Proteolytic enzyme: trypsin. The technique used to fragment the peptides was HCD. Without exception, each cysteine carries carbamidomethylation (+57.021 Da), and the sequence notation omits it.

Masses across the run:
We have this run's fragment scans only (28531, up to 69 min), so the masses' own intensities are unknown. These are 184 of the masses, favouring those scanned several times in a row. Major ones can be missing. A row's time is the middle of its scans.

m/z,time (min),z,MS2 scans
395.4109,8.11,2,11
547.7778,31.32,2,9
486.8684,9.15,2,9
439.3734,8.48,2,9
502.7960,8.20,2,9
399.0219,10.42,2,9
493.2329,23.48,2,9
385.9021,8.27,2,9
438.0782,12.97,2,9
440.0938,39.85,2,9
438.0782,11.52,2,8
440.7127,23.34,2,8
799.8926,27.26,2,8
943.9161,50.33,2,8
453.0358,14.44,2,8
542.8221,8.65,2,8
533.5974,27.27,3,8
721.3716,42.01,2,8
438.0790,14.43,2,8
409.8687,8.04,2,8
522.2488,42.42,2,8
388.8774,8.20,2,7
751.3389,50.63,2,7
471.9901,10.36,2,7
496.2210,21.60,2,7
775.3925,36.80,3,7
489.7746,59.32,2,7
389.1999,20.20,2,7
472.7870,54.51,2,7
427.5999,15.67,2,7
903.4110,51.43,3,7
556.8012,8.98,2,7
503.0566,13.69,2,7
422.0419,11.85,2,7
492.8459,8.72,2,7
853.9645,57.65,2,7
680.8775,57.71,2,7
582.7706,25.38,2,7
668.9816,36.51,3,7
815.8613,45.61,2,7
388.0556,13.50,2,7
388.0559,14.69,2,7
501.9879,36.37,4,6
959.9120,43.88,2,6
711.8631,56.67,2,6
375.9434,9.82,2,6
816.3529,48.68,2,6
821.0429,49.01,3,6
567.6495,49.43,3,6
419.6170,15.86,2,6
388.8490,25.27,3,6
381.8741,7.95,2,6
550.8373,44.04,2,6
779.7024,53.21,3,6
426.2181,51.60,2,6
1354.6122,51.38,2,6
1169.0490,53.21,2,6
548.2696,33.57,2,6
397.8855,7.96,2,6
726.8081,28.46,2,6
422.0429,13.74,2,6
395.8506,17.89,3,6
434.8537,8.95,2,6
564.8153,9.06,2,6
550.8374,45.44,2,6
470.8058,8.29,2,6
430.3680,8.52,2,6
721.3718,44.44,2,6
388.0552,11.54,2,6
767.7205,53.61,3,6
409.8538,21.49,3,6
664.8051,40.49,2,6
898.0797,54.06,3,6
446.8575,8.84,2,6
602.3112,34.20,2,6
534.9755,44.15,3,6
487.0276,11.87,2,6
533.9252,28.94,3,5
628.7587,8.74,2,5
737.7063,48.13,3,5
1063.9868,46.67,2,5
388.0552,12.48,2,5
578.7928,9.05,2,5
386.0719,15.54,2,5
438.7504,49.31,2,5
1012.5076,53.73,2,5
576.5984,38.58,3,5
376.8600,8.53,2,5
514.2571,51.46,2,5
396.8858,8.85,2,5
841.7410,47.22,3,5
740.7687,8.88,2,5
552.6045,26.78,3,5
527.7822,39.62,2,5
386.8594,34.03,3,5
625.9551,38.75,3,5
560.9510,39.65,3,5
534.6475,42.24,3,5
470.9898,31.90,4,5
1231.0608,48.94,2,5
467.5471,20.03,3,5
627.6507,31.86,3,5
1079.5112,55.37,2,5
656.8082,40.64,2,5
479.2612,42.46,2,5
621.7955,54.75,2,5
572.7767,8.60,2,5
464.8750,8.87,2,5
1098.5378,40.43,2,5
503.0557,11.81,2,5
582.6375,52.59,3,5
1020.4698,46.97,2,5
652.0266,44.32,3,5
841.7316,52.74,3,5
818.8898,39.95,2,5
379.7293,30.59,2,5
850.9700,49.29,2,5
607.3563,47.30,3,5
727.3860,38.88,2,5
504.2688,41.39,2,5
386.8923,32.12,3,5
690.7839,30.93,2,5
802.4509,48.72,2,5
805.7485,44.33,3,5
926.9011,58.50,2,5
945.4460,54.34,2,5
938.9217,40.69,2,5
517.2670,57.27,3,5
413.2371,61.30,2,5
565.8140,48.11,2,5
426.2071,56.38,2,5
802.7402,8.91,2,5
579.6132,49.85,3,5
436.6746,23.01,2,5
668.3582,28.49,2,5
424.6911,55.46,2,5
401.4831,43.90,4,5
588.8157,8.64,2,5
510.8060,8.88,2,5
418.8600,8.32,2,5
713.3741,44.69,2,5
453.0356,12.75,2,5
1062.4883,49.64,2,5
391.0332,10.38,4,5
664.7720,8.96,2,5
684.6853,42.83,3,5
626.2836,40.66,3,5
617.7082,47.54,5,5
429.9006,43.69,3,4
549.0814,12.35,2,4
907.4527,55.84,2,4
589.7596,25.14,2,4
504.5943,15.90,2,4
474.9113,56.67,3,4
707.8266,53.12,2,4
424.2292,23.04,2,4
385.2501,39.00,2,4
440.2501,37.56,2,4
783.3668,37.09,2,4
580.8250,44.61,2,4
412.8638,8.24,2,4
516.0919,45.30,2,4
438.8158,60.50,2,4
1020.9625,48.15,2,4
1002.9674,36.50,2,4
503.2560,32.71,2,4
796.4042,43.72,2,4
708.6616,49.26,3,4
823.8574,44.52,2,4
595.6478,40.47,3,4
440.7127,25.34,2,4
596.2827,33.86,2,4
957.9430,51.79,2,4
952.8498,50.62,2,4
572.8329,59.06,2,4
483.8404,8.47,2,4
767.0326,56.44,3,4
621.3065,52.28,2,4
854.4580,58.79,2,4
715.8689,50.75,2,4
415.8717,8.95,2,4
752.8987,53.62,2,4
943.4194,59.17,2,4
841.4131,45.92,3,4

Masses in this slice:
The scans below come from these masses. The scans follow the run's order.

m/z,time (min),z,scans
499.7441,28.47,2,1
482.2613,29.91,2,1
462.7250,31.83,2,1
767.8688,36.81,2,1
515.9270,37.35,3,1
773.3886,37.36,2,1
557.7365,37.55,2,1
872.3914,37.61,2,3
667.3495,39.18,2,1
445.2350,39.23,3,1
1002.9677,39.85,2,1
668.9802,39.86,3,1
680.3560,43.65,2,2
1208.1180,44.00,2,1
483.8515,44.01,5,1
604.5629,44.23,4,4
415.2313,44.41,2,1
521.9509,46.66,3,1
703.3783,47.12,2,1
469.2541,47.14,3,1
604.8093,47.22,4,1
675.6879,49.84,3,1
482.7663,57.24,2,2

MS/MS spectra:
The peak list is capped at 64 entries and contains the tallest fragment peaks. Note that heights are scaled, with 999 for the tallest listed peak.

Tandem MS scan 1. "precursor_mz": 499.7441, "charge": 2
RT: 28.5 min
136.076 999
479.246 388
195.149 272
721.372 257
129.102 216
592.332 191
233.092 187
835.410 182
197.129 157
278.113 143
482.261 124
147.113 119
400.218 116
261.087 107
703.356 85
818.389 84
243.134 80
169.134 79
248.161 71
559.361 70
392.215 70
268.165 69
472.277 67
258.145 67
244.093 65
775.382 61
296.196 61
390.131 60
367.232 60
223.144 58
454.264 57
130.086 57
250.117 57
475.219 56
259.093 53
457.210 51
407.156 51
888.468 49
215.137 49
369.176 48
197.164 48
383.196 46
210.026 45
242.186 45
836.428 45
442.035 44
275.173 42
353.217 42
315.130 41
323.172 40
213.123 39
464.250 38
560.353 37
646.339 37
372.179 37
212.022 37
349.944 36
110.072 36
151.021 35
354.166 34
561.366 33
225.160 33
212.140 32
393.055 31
Explained peaks:
  147.113 y1
  248.161 y2
  392.215 y4
  479.246 y5
  592.332 y6
  721.372 y7
  835.410 y8
  278.113 b2
  407.156 b3
  129.102 y1-H2O
  130.086 y1-NH3
  703.356 y7-H2O
  818.389 y8-NH3
  261.087 b2-NH3
  390.131 b3-NH3
  250.117 a2
  215.137 internal EL-CO
  243.134 internal EL
  244.093 internal NE
  258.145 internal LSG
  136.076 imm. Y
Best match: YNELSGSTK (prob. 0.99)

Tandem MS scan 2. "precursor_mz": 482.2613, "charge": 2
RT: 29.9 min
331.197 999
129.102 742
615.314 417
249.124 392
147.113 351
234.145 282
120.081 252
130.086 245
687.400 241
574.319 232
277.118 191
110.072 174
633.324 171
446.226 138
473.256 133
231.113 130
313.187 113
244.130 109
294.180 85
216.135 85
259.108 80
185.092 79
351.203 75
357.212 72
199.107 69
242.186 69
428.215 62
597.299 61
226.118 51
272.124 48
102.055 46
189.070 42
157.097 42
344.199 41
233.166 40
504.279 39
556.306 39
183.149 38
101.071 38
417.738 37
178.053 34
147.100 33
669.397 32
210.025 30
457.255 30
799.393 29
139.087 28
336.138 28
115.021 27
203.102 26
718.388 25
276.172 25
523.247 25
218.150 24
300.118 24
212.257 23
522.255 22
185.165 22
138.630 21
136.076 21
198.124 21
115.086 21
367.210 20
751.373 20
Explained peaks:
  147.113 y1
  234.145 y2
  331.197 y3
  446.226 y4
  574.319 y5
  687.400 y6
  417.738 y7 2+
  277.118 b2
  633.324 b5
  129.102 y1-H2O
  130.086 y1-NH3
  216.135 y2-H2O
  313.187 y3-H2O
  428.215 y4-H2O
  556.306 y5-H2O
  669.397 y6-H2O
  259.108 b2-H2O
  615.314 b5-H2O
  799.393 b7-H2O
  102.055 a1
  249.124 a2
  473.256 precursor-H2O 2+
  157.097 internal PS-CO
  185.092 internal PS
  242.186 internal IK
  244.130 internal KD
  300.118 internal DPS
  357.212 internal IKD
  504.279 internal FIKD
  120.081 imm. F
Best match: EFIKDPSK (prob. 0.99)

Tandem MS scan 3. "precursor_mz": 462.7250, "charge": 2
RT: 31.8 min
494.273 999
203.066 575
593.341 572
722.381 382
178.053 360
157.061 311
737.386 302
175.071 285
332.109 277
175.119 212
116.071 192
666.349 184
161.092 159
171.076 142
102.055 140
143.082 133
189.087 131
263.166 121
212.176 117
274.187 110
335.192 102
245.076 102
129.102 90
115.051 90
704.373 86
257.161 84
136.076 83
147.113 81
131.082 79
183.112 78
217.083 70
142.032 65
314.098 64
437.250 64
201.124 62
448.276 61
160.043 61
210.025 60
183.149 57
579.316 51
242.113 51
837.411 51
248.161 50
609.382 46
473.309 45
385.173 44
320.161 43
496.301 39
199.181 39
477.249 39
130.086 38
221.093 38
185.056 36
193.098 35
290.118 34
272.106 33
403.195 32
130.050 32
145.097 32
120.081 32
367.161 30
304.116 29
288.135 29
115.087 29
Explained peaks:
  175.119 y1
  274.187 y2
  437.250 y3
  494.273 y4
  593.341 y5
  722.381 y6
  837.411 y7
  203.066 b2
  332.109 b3
  257.161 y2-NH3
  477.249 y4-NH3
  704.373 y6-H2O
  185.056 b2-H2O
  314.098 b3-H2O
  175.071 a2
  304.116 a3
  193.098 internal GY-CO
  217.083 internal DE-CO
  221.093 internal GY
  245.076 internal DE
  320.161 internal VGY
  102.055 imm. E
  136.076 imm. Y
Best match: SDEVGYVR (prob. 0.99)

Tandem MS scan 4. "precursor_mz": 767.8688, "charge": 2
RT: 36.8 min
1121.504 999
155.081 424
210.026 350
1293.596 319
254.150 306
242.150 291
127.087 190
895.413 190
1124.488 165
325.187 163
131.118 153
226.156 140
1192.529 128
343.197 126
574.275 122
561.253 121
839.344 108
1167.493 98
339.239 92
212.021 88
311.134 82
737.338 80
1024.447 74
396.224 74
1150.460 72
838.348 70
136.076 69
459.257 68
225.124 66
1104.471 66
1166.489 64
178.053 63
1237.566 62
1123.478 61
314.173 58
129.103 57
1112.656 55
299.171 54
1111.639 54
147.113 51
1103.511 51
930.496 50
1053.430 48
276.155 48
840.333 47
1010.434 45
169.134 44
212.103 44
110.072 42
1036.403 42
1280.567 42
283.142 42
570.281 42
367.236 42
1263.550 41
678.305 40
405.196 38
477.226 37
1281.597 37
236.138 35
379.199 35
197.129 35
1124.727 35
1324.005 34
Explained peaks:
  477.226 y4
  574.275 y5
  737.338 y6
  895.413 y8
  1024.447 y9
  1121.504 y10
  561.253 y10 2+
  1192.529 y11
  1293.596 y12
  242.150 b2
  343.197 b3
  1103.511 y10-H2O
  1104.471 y10-NH3
  225.124 b2-NH3
  325.187 b3-H2O
  396.224 b4-H2O
  212.103 internal PN
  136.076 imm. Y
Best match: LQTAPEGTYPNGMR (prob. 0.99)

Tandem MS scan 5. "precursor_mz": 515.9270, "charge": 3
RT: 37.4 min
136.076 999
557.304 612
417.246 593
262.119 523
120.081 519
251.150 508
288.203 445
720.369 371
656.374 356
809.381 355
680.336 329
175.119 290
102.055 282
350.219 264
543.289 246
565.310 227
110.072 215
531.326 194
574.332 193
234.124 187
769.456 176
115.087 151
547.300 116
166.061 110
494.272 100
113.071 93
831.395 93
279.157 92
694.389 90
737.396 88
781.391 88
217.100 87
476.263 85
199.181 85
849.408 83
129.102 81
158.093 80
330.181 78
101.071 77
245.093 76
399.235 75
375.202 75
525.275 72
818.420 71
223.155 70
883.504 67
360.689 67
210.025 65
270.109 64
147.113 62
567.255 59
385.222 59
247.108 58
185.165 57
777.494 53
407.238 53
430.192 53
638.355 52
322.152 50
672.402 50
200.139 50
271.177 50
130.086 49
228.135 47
Explained peaks:
  175.119 y1
  288.203 y2
  417.246 y3
  574.332 y4
  737.396 y5
  251.150 b2
  350.219 b3
  407.238 b4
  494.272 b5
  565.310 b6
  680.336 b7
  809.381 b8
  158.093 y1-NH3
  271.177 y2-NH3
  399.235 y3-H2O
  557.304 y4-NH3
  279.157 y4-NH3 2+
  720.369 y5-NH3
  360.689 y5-NH3 2+
  849.408 y6-NH3
  476.263 b5-H2O
  547.300 b6-H2O
  223.155 a2
  102.055 imm. E
  110.072 imm. H
  136.076 imm. Y
Best match: LHVGSADEYR[Deamidated]ELR (prob. 0.90)

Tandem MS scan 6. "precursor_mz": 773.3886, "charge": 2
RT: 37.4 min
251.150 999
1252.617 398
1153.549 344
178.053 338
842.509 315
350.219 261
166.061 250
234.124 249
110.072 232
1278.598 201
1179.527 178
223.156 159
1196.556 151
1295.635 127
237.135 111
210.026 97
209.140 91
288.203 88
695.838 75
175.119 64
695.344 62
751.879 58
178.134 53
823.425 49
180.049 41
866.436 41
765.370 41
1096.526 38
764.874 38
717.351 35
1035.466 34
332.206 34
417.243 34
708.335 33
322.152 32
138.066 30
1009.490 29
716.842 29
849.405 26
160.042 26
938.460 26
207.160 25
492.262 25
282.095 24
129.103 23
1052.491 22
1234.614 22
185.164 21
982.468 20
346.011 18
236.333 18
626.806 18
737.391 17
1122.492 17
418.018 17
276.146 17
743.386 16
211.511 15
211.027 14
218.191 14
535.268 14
Same neutral mass as scan 5, at another charge and at about the same time. The peaks in common include that scan's b2, b3, y1, y2, y3 and y5.
Explained peaks:
  175.119 y1
  288.203 y2
  417.243 y3
  737.391 y5
  866.436 y6
  1052.491 y8
  1196.556 y10
  1295.635 y11
  716.842 y12 2+
  251.150 b2
  350.219 b3
  849.405 y6-NH3
  1035.466 y8-NH3
  1122.492 y9-NH3
  1179.527 y10-NH3
  1278.598 y11-NH3
  708.335 y12-NH3 2+
  332.206 b3-H2O
  223.156 a2
  764.874 precursor-NH3 2+
  209.140 internal HV-CO
  237.135 internal HV
  110.072 imm. H
  765.370 precursor-NH3 2+ isotope
Best match: LHVGSADEYR[Deamidated]ELR (prob. 0.75); or another sequence or form (prob. 0.25)

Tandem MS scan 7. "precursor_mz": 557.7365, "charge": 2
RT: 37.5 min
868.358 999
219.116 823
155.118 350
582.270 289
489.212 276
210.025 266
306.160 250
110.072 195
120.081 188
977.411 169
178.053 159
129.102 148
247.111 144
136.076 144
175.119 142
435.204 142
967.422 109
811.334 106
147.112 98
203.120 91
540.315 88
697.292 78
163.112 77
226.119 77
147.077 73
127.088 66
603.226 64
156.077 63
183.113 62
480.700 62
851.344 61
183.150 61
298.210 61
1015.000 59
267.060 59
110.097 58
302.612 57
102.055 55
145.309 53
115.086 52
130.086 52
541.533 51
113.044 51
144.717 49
Explained peaks:
  175.119 y1
  306.160 y2
  435.204 y3
  582.270 y4
  697.292 y5
  811.334 y6
  868.358 y7
  967.422 y8
  247.111 b2
  851.344 y7-NH3
  183.113 b2-CH4SO
  219.116 a2
  102.055 imm. E
  120.081 imm. F
Best match: M[Oxidation]VGNDFEMR (prob. 0.99)

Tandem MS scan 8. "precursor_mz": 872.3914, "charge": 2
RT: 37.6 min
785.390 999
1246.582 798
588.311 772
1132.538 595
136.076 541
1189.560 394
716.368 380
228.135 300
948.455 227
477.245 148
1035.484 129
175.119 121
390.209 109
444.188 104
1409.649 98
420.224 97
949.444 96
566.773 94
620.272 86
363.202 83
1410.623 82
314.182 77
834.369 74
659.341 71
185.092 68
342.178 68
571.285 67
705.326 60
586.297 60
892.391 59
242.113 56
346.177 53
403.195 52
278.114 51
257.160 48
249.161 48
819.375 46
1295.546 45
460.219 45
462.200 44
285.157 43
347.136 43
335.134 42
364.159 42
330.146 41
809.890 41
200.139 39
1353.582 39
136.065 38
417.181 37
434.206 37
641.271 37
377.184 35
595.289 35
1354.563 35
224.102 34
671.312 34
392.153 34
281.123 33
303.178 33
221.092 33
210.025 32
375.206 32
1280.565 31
Explained peaks: no assignments
Best match: unknown

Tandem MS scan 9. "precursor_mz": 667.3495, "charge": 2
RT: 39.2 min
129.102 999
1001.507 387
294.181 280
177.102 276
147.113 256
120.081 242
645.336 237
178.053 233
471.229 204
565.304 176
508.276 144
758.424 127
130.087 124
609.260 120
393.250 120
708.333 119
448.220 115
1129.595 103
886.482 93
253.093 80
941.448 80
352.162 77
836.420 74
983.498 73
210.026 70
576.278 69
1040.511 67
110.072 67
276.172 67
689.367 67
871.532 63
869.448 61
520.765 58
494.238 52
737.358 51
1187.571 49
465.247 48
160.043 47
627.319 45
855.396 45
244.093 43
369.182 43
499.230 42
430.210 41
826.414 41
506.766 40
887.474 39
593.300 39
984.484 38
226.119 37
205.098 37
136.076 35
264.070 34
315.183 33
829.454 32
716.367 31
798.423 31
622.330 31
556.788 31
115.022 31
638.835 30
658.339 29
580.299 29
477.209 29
Explained peaks:
  147.113 y1
  294.181 y2
  393.250 y3
  508.276 y4
  645.336 y5
  758.424 y6
  886.482 y7
  1001.507 y8
  1129.595 y9
  565.304 y9 2+
  638.835 y10 2+
  205.098 b2
  448.220 b4
  576.278 b5
  689.367 b6
  826.414 b7
  941.448 b8
  471.229 b8 2+
  1040.511 b9
  520.765 b9 2+
  1187.571 b10
  129.102 y1-H2O
  130.087 y1-NH3
  276.172 y2-H2O
  627.319 y5-H2O
  869.448 y7-NH3
  983.498 y8-H2O
  984.484 y8-NH3
  556.788 y9-NH3 2+
  315.183 b3-H2O
  430.210 b4-H2O
  177.102 a2
  798.423 a7
  658.339 precursor-H2O 2+
  244.093 internal DQ
  253.093 internal HD
  352.162 internal HDV
  465.247 internal IHDV
  494.238 internal DQIH
  499.230 internal HDVF
  110.072 imm. H
  120.081 imm. F
Best match: GFKDQIHDVFK (prob. 0.99)

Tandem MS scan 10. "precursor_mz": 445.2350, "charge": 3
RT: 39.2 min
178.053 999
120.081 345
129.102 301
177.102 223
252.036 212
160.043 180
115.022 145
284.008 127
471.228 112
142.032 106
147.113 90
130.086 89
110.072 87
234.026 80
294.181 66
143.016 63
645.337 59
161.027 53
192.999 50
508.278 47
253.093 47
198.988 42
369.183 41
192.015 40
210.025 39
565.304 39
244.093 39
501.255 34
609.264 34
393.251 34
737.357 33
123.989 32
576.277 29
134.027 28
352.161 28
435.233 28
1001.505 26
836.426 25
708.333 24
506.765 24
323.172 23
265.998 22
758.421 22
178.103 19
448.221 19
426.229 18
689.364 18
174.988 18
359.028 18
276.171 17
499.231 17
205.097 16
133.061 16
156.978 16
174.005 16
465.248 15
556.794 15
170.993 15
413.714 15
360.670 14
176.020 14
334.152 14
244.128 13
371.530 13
The same neutral mass as scan 9, in a different charge state and at about the same time. Shared peaks include scan 9's y1, y2, y3, y4, y5, y6, y8 and y9 2+.
Explained peaks:
  147.113 y1
  294.181 y2
  393.251 y3
  508.278 y4
  645.337 y5
  323.172 y5 2+
  758.421 y6
  1001.505 y8
  501.255 y8 2+
  565.304 y9 2+
  426.229 y10 3+
  205.097 b2
  448.221 b4
  576.277 b5
  689.364 b6
  413.714 b7 2+
  471.228 b8 2+
  129.102 y1-H2O
  130.086 y1-NH3
  276.171 y2-H2O
  435.233 y7-NH3 2+
  556.794 y9-NH3 2+
  177.102 a2
  352.161 internal HDV
  465.248 internal IHDV
  499.231 internal HDVF
  110.072 imm. H
  120.081 imm. F
Best match: GFKDQIHDVFK (prob. 0.99)

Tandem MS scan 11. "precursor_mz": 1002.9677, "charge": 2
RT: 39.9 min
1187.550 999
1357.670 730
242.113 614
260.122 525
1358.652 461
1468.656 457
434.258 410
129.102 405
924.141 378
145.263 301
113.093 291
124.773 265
Explained peaks:
  434.258 y4
  1187.550 y10
  1357.670 y12
  260.122 b3
  129.102 y1-H2O
  242.113 b3-H2O
Best match: ASTMEQGISKEDMYSSLK (prob. 0.60); or another sequence or form (prob. 0.40)

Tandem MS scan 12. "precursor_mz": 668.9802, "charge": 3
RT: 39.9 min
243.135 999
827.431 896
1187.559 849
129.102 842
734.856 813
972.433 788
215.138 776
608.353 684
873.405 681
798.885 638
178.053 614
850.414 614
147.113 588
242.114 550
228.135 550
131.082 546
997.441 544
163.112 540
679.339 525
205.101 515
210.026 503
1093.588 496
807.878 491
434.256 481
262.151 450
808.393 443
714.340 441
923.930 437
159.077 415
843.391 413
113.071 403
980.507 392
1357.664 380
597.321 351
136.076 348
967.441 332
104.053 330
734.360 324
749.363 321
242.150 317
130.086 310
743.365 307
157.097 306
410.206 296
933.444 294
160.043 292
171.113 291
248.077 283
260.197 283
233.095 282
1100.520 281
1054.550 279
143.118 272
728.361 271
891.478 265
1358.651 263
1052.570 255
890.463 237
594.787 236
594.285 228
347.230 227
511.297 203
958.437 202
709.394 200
Explained peaks:
  147.113 y1
  260.197 y2
  347.230 y3
  434.256 y4
  597.321 y5
  728.361 y6
  843.391 y7
  972.433 y8
  1100.520 y9
  1187.559 y10
  594.285 y10 2+
  1357.664 y12
  679.339 y12 2+
  743.365 y13 2+
  807.878 y14 2+
  873.405 y15 2+
  923.930 y16 2+
  967.441 y17 2+
  159.077 b2
  129.102 y1-H2O
  130.086 y1-NH3
  734.360 y13-H2O 2+
  734.856 y13-NH3 2+
  798.885 y14-H2O 2+
  958.437 y17-H2O 2+
  242.114 b3-H2O
  131.082 a2
  143.118 internal GI-CO
  171.113 internal GI
  205.101 internal TM-CO
  233.095 internal TM
  104.053 imm. M
  136.076 imm. Y
  594.787 y10 2+ isotope
Best match: ASTMEQGISKEDMYSSLK (prob. 0.99)

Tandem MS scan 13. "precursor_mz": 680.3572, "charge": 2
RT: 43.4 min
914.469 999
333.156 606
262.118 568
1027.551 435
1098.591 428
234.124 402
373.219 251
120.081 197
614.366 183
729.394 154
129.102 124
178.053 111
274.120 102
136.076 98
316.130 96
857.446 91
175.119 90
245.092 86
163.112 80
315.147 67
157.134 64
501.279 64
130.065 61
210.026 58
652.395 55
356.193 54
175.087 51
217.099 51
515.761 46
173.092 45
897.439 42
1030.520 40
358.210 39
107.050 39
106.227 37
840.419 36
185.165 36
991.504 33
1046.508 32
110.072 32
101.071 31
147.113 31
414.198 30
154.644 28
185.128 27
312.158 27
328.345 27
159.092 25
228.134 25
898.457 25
Explained peaks:
  175.119 y1
  373.219 y3
  501.279 y4
  614.366 y5
  729.394 y6
  857.446 y7
  914.469 y8
  1027.551 y9
  1098.591 y10
  262.118 b2
  333.156 b3
  356.193 y3-NH3
  840.419 y7-NH3
  897.439 y8-NH3
  245.092 b2-NH3
  315.147 b3-H2O
  316.130 b3-NH3
  234.124 a2
  157.134 internal AI-CO
  185.128 internal AI
  414.198 internal IGQD
  101.071 imm. Q
  120.081 imm. F
Best match: NFAIGQDIQPTR (prob. 0.99)

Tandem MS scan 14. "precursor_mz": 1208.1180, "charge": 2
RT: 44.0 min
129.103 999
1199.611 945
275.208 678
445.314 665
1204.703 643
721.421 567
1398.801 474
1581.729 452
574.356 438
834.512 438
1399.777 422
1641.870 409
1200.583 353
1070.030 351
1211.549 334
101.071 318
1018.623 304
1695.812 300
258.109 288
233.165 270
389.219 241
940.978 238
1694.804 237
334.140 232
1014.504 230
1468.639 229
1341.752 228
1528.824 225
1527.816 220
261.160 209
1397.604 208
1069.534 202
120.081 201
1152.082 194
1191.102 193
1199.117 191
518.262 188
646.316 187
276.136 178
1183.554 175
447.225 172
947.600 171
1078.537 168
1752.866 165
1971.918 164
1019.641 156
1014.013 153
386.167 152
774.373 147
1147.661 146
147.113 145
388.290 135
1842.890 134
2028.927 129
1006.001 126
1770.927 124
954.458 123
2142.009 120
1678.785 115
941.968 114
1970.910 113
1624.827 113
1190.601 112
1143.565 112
Explained peaks:
  147.113 y1
  275.208 y2
  388.290 y3
  445.314 y4
  574.356 y5
  721.421 y6
  834.512 y7
  947.600 y8
  1018.623 y9
  1147.661 y10
  1204.703 y11
  1341.752 y12
  1398.801 y13
  1527.816 y14
  1641.870 y15
  1014.013 y18 2+
  261.160 b2
  389.219 b3
  518.262 b4
  646.316 b5
  774.373 b6
  1211.549 b10
  1397.604 b12
  1468.639 b13
  1581.729 b14
  1694.804 b15
  1970.910 b17
  129.103 y1-H2O
  1624.827 y15-NH3
  1752.866 y16-NH3
  940.978 y17-NH3 2+
  1069.534 y19-NH3 2+
  233.165 a2
  1183.554 a10
  1199.117 precursor-H2O 2+
  1199.611 precursor-NH3 2+
  258.109 internal QE
  276.136 internal FQ
  334.140 internal FEG
  386.167 internal QEQ
  447.225 internal LFEG
  101.071 imm. Q
  120.081 imm. F
  1070.030 y19-NH3 2+ isotope
  1528.824 y14 isotope
  1695.812 b15 isotope
  1971.918 b17 isotope
Best match: LFQEQQNEGHGEALLFEGIKK (prob. 0.99)

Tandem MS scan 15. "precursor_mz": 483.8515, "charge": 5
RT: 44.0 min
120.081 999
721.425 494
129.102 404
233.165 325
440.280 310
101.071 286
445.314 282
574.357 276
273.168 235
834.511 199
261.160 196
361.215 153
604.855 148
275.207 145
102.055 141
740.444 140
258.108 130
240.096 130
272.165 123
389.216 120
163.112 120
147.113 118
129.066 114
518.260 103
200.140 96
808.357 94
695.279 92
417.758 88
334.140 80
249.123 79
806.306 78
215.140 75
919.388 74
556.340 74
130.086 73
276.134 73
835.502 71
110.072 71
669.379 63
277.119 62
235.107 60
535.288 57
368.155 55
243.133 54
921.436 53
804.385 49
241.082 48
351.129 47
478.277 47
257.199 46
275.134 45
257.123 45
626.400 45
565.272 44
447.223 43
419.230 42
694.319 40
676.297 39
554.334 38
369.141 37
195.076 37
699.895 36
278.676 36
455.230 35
Same neutral mass as scan 14, in a different charge state and at about the same time. Recurring here: that scan's b3, b4, y1, y2, y4, y5, y6 and y7.
Explained peaks:
  147.113 y1
  275.207 y2
  445.314 y4
  574.357 y5
  721.425 y6
  361.215 y6 2+
  834.511 y7
  417.758 y7 2+
  699.895 y13 2+
  261.160 b2
  389.216 b3
  518.260 b4
  921.436 b16 2+
  129.102 y1-H2O
  130.086 y1-NH3
  257.199 y2-H2O
  556.340 y5-H2O
  278.676 y5-H2O 2+
  233.165 a2
  240.096 internal QE-H2O
  249.123 internal FE-CO
  257.123 internal QQ
  258.108 internal QE
  276.134 internal FQ
  277.119 internal FE
  334.140 internal FEG
  447.223 internal LFEG
  101.071 imm. Q
  102.055 imm. E
  110.072 imm. H
  120.081 imm. F
Best match: LFQEQQNEGHGEALLFEGIKK (prob. 0.99)

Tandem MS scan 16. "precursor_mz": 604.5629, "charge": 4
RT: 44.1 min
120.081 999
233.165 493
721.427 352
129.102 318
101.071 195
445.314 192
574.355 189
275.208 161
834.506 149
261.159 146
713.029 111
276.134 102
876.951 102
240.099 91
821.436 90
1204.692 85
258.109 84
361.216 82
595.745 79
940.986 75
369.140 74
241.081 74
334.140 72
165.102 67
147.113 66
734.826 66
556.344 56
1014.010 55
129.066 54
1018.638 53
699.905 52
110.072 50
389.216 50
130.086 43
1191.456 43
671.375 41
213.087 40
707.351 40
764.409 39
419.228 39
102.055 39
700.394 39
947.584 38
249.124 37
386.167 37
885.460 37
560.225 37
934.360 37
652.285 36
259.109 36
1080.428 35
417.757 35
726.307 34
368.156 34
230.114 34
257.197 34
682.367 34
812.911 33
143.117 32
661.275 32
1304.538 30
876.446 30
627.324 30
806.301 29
Same neutral mass as scan 14, at another charge and at about the same time. Shared peaks include scan 14's y4, y5, y6, y7, y8, y9, y11 and y18 2+.
Explained peaks:
  147.113 y1
  275.208 y2
  445.314 y4
  574.355 y5
  721.427 y6
  361.216 y6 2+
  834.506 y7
  417.757 y7 2+
  947.584 y8
  1018.638 y9
  1204.692 y11
  671.375 y12 2+
  764.409 y14 2+
  821.436 y15 2+
  885.460 y16 2+
  1014.010 y18 2+
  261.159 b2
  389.216 b3
  734.826 b13 2+
  129.102 y1-H2O
  130.086 y1-NH3
  257.197 y2-H2O
  556.344 y5-H2O
  812.911 y15-NH3 2+
  876.446 y16-H2O 2+
  876.951 y16-NH3 2+
  940.986 y17-NH3 2+
  726.307 b13-NH3 2+
  233.165 a2
  230.114 internal QE-CO
  240.099 internal QE-H2O
  258.109 internal QE
  276.134 internal FQ
  334.140 internal FEG
  368.156 internal QEQ-H2O
  386.167 internal QEQ
  101.071 imm. Q
  102.055 imm. E
  110.072 imm. H
  120.081 imm. F
Best match: LFQEQQNEGHGEALLFEGIKK (prob. 0.99)

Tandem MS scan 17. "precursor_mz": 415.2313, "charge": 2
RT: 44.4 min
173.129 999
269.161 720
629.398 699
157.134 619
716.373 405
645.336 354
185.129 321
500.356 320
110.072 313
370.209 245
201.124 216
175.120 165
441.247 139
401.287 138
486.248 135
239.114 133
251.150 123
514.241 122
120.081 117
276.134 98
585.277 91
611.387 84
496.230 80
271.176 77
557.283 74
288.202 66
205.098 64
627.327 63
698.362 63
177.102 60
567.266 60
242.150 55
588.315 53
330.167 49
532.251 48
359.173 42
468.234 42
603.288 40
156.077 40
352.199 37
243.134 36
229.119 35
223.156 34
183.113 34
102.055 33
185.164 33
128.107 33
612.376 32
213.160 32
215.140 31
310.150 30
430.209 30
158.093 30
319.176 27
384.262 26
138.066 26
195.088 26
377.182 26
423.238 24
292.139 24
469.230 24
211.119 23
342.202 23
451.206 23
Explained peaks:
  269.161 y2
  370.209 y3
  441.247 y4
  588.315 y5
  645.336 y6
  716.373 y7
  185.129 b2
  242.150 b3
  698.362 b7
  251.150 y2-H2O
  352.199 y3-H2O
  423.238 y4-H2O
  627.327 y6-H2O
  157.134 a2
  177.102 internal GF-CO
  205.098 internal GF
  211.119 internal TH-CO
  239.114 internal TH
  276.134 internal AGF
  292.139 internal ATH-H2O
  310.150 internal ATH
  377.182 internal GFAT
  110.072 imm. H
  120.081 imm. F
Best match: IAGFATHL (prob. 0.99)

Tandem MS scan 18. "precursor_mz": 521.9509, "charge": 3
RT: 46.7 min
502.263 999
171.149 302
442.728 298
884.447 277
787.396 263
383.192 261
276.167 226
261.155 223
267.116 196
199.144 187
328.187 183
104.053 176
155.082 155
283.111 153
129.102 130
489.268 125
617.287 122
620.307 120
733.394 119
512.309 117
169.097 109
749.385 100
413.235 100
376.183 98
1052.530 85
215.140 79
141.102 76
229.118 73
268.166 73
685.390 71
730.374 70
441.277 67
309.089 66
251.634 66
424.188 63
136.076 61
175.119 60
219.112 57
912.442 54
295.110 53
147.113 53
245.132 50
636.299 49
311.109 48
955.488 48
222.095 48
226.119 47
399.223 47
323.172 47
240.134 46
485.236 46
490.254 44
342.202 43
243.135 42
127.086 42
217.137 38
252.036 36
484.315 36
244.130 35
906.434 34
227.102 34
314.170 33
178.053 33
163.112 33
Explained peaks:
  175.119 y1
  276.167 y2
  502.263 y4
  251.634 y4 2+
  617.287 y5
  730.374 y6
  787.396 y7
  884.447 y8
  442.728 y8 2+
  955.488 y9
  1052.530 y10
  199.144 b2
  328.187 b3
  512.309 b5
  485.236 y4-NH3
  171.149 a2
  484.315 a5
  127.086 internal PG-CO
  141.102 internal AP-CO
  155.082 internal PG
  169.097 internal AP
  215.140 internal EI-CO
  226.119 internal APG
  227.102 internal PE
  229.118 internal VE
  240.134 internal APA
  243.135 internal EI
  268.166 internal PGL
  314.170 internal EIA
  323.172 internal PAPG
  342.202 internal VEI
  383.192 internal PGLD
Best match: VVEIAPAPGLDPETR (prob. 0.99)
Probable co-eluting peptide: M[Oxidation]YLMLDNK, charge 2, m/z 522.25; its peaks: y1 147.113, y2 261.155, b2 311.109, y3 376.183, b3 424.188, y4 489.268, y5 620.307, y6 733.394

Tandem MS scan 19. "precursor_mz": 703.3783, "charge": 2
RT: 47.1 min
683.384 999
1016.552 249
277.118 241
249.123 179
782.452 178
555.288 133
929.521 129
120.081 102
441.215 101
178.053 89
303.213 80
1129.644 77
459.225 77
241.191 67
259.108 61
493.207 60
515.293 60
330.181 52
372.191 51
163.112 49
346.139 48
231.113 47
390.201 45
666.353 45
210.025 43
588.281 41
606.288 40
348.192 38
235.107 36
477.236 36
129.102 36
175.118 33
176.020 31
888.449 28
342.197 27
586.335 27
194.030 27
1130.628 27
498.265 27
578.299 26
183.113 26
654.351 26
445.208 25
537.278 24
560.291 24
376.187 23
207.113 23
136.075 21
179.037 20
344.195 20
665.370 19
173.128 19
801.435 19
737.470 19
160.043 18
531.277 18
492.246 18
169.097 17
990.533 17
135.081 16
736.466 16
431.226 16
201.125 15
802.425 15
Explained peaks:
  303.213 y2
  515.293 y4
  586.335 y5
  683.384 y6
  342.197 y6 2+
  782.452 y7
  929.521 y8
  1016.552 y9
  1129.644 y10
  277.118 b2
  390.201 b3
  477.236 b4
  129.102 y1-H2O
  498.265 y4-NH3
  665.370 y6-H2O
  666.353 y6-NH3
  259.108 b2-H2O
  372.191 b3-H2O
  459.225 b4-H2O
  606.288 b5-H2O
  802.425 b7-H2O
  249.123 a2
  169.097 internal PA
  173.128 internal LS-CO
  183.113 internal LS-H2O
  201.125 internal LS
  207.113 internal SF-CO
  235.107 internal SF
  330.181 internal FLS-H2O
  344.195 internal FVP
  348.192 internal FLS
  431.226 internal SFVP
  537.278 internal PAPDR
  120.081 imm. F
Best match: EFLSFVPAPDRK (prob. 0.99)

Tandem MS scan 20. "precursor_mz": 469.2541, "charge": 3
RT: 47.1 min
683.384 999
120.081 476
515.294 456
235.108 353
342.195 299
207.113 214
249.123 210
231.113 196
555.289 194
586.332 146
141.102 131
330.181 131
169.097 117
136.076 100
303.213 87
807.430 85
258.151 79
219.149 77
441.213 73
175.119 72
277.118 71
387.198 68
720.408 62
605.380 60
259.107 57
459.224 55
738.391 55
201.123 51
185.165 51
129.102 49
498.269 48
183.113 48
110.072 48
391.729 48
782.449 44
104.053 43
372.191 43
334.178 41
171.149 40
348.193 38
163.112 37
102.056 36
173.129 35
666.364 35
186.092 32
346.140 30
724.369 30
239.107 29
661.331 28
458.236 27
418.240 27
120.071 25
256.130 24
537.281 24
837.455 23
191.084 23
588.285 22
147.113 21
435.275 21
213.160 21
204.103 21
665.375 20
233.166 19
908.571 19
Same neutral mass as scan 19, at another charge and at about the same time. Recurring here: that scan's b2, y2, y4, y5, y6, y6 2+ and y7.
Explained peaks:
  147.113 y1
  303.213 y2
  418.240 y3
  515.294 y4
  258.151 y4 2+
  586.332 y5
  683.384 y6
  342.195 y6 2+
  782.449 y7
  391.729 y7 2+
  277.118 b2
  129.102 y1-H2O
  498.269 y4-NH3
  665.375 y6-H2O
  666.364 y6-NH3
  259.107 b2-H2O
  372.191 b3-H2O
  459.224 b4-H2O
  102.056 a1
  249.123 a2
  141.102 internal PA-CO
  169.097 internal PA
  173.129 internal LS-CO
  183.113 internal LS-H2O
  201.123 internal LS
  207.113 internal SF-CO
  235.108 internal SF
  330.181 internal FLS-H2O
  334.178 internal SFV
  348.193 internal FLS
  537.281 internal PAPDR
  120.081 imm. F
Best match: EFLSFVPAPDRK (prob. 0.99)

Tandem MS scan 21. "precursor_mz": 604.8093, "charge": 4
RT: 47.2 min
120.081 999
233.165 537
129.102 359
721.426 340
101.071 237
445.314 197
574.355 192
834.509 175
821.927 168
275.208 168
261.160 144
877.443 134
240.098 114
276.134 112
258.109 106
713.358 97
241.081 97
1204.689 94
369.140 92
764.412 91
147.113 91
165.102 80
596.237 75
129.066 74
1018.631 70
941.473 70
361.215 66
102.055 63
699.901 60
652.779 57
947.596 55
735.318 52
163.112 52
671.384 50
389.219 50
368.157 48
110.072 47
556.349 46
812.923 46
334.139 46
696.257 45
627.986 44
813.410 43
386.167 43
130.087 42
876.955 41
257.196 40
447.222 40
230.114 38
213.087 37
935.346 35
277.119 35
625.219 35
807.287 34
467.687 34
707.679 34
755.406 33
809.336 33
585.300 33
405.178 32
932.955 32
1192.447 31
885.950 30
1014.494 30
Compared with scan 16, this peptide measures about 0.99 Da heavier. Recurring here: that scan's y6, y6 2+, y7, y8, y9, y11, y12 2+ and y14 2+. Shifted by that mass, divided by the ion's charge: scan 16's b13 2+ to 735.318, y15 2+ to 821.927, y16 2+ to 885.950.
Explained peaks:
  147.113 y1
  275.208 y2
  445.314 y4
  574.355 y5
  721.426 y6
  361.215 y6 2+
  834.509 y7
  947.596 y8
  1018.631 y9
  1204.689 y11
  671.384 y12 2+
  764.412 y14 2+
  821.927 y15 2+
  885.950 y16 2+
  261.160 b2
  389.219 b3
  735.318 b13 2+
  129.102 y1-H2O
  130.087 y1-NH3
  257.196 y2-H2O
  556.349 y5-H2O
  755.406 y14-H2O 2+
  812.923 y15-H2O 2+
  813.410 y15-NH3 2+
  876.955 y16-H2O 2+
  877.443 y16-NH3 2+
  941.473 y17-NH3 2+
  233.165 a2
  230.114 internal QE-CO
  240.098 internal QE-H2O
  258.109 internal QE
  276.134 internal FQ
  277.119 internal FE
  334.139 internal FEG
  368.157 internal QEQ-H2O
  386.167 internal QEQ
  405.178 internal FQE
  447.222 internal LFEG
  101.071 imm. Q
  102.055 imm. E
  110.072 imm. H
  120.081 imm. F
Best match: LFQEQQN[Deamidated]EGHGEALLFEGIKK (prob. 0.95)

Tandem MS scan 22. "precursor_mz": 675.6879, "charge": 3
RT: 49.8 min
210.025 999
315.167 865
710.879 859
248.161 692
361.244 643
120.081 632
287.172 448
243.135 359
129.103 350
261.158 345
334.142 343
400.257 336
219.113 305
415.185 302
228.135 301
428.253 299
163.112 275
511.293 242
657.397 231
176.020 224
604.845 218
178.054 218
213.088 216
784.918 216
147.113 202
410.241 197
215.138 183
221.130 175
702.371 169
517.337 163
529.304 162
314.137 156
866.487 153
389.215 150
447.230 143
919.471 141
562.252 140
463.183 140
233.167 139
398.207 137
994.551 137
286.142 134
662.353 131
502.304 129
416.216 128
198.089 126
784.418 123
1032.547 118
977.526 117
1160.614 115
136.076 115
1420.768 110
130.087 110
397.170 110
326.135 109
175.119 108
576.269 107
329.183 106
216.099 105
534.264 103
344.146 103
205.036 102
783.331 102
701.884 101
Explained peaks:
  147.113 y1
  261.158 y2
  389.215 y3
  502.304 y4
  866.487 y7
  994.551 y8
  604.845 y10 2+
  662.353 y11 2+
  1420.768 y12
  710.879 y12 2+
  784.418 y13 2+
  228.135 b3
  129.103 y1-H2O
  130.087 y1-NH3
  243.135 y4-NH3 2+
  977.526 y8-NH3
  701.884 y12-H2O 2+
  702.371 y12-NH3 2+
  314.137 internal PDT
  120.081 imm. F
  784.918 y13 2+ isotope
Best match: GGLETFPDTLQNHLLQNK (prob. 0.99)

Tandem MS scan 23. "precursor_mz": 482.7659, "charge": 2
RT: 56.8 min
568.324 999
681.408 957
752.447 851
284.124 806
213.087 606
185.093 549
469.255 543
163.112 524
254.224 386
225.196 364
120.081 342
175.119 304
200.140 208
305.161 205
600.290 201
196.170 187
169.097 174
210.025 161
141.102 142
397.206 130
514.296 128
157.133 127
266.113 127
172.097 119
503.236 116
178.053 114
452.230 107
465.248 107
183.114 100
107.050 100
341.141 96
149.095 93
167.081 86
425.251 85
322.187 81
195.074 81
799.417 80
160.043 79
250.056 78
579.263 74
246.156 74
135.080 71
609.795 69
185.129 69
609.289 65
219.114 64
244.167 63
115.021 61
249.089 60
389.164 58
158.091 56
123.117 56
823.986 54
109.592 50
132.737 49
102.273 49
Explained peaks:
  175.119 y1
  322.187 y2
  469.255 y3
  568.324 y4
  681.408 y5
  752.447 y6
  425.251 y7 2+
  213.087 b2
  284.124 b3
  397.206 b4
  158.091 y1-NH3
  305.161 y2-NH3
  452.230 y3-NH3
  195.074 b2-H2O
  266.113 b3-H2O
  185.093 a2
  141.102 internal PA-CO
  157.133 internal AL-CO
  169.097 internal PA
  185.129 internal AL
  120.081 imm. F
Best match: DPALVFFR (prob. 0.99)

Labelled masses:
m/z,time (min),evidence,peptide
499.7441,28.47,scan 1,YNELSGSTK
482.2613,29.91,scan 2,EFIKDPSK
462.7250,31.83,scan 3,SDEVGYVR
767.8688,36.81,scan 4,LQTAPEGTYPNGMR
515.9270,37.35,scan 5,LHVGSADEYR[Deamidated]ELR
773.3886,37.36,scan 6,LHVGSADEYR[Deamidated]ELR (uncertain)
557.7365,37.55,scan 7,M[Oxidation]VGNDFEMR
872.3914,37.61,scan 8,not assigned
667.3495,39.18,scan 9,GFKDQIHDVFK
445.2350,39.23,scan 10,GFKDQIHDVFK
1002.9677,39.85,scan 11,ASTMEQGISKEDMYSSLK (uncertain)
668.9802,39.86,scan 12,ASTMEQGISKEDMYSSLK
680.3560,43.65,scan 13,NFAIGQDIQPTR
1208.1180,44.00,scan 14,LFQEQQNEGHGEALLFEGIKK
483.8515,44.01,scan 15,LFQEQQNEGHGEALLFEGIKK
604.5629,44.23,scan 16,LFQEQQNEGHGEALLFEGIKK
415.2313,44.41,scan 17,IAGFATHL
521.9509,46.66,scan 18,VVEIAPAPGLDPETR
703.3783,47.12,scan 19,EFLSFVPAPDRK
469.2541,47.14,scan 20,EFLSFVPAPDRK
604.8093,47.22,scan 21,LFQEQQN[Deamidated]EGHGEALLFEGIKK
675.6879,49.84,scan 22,GGLETFPDTLQNHLLQNK
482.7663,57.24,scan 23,DPALVFFR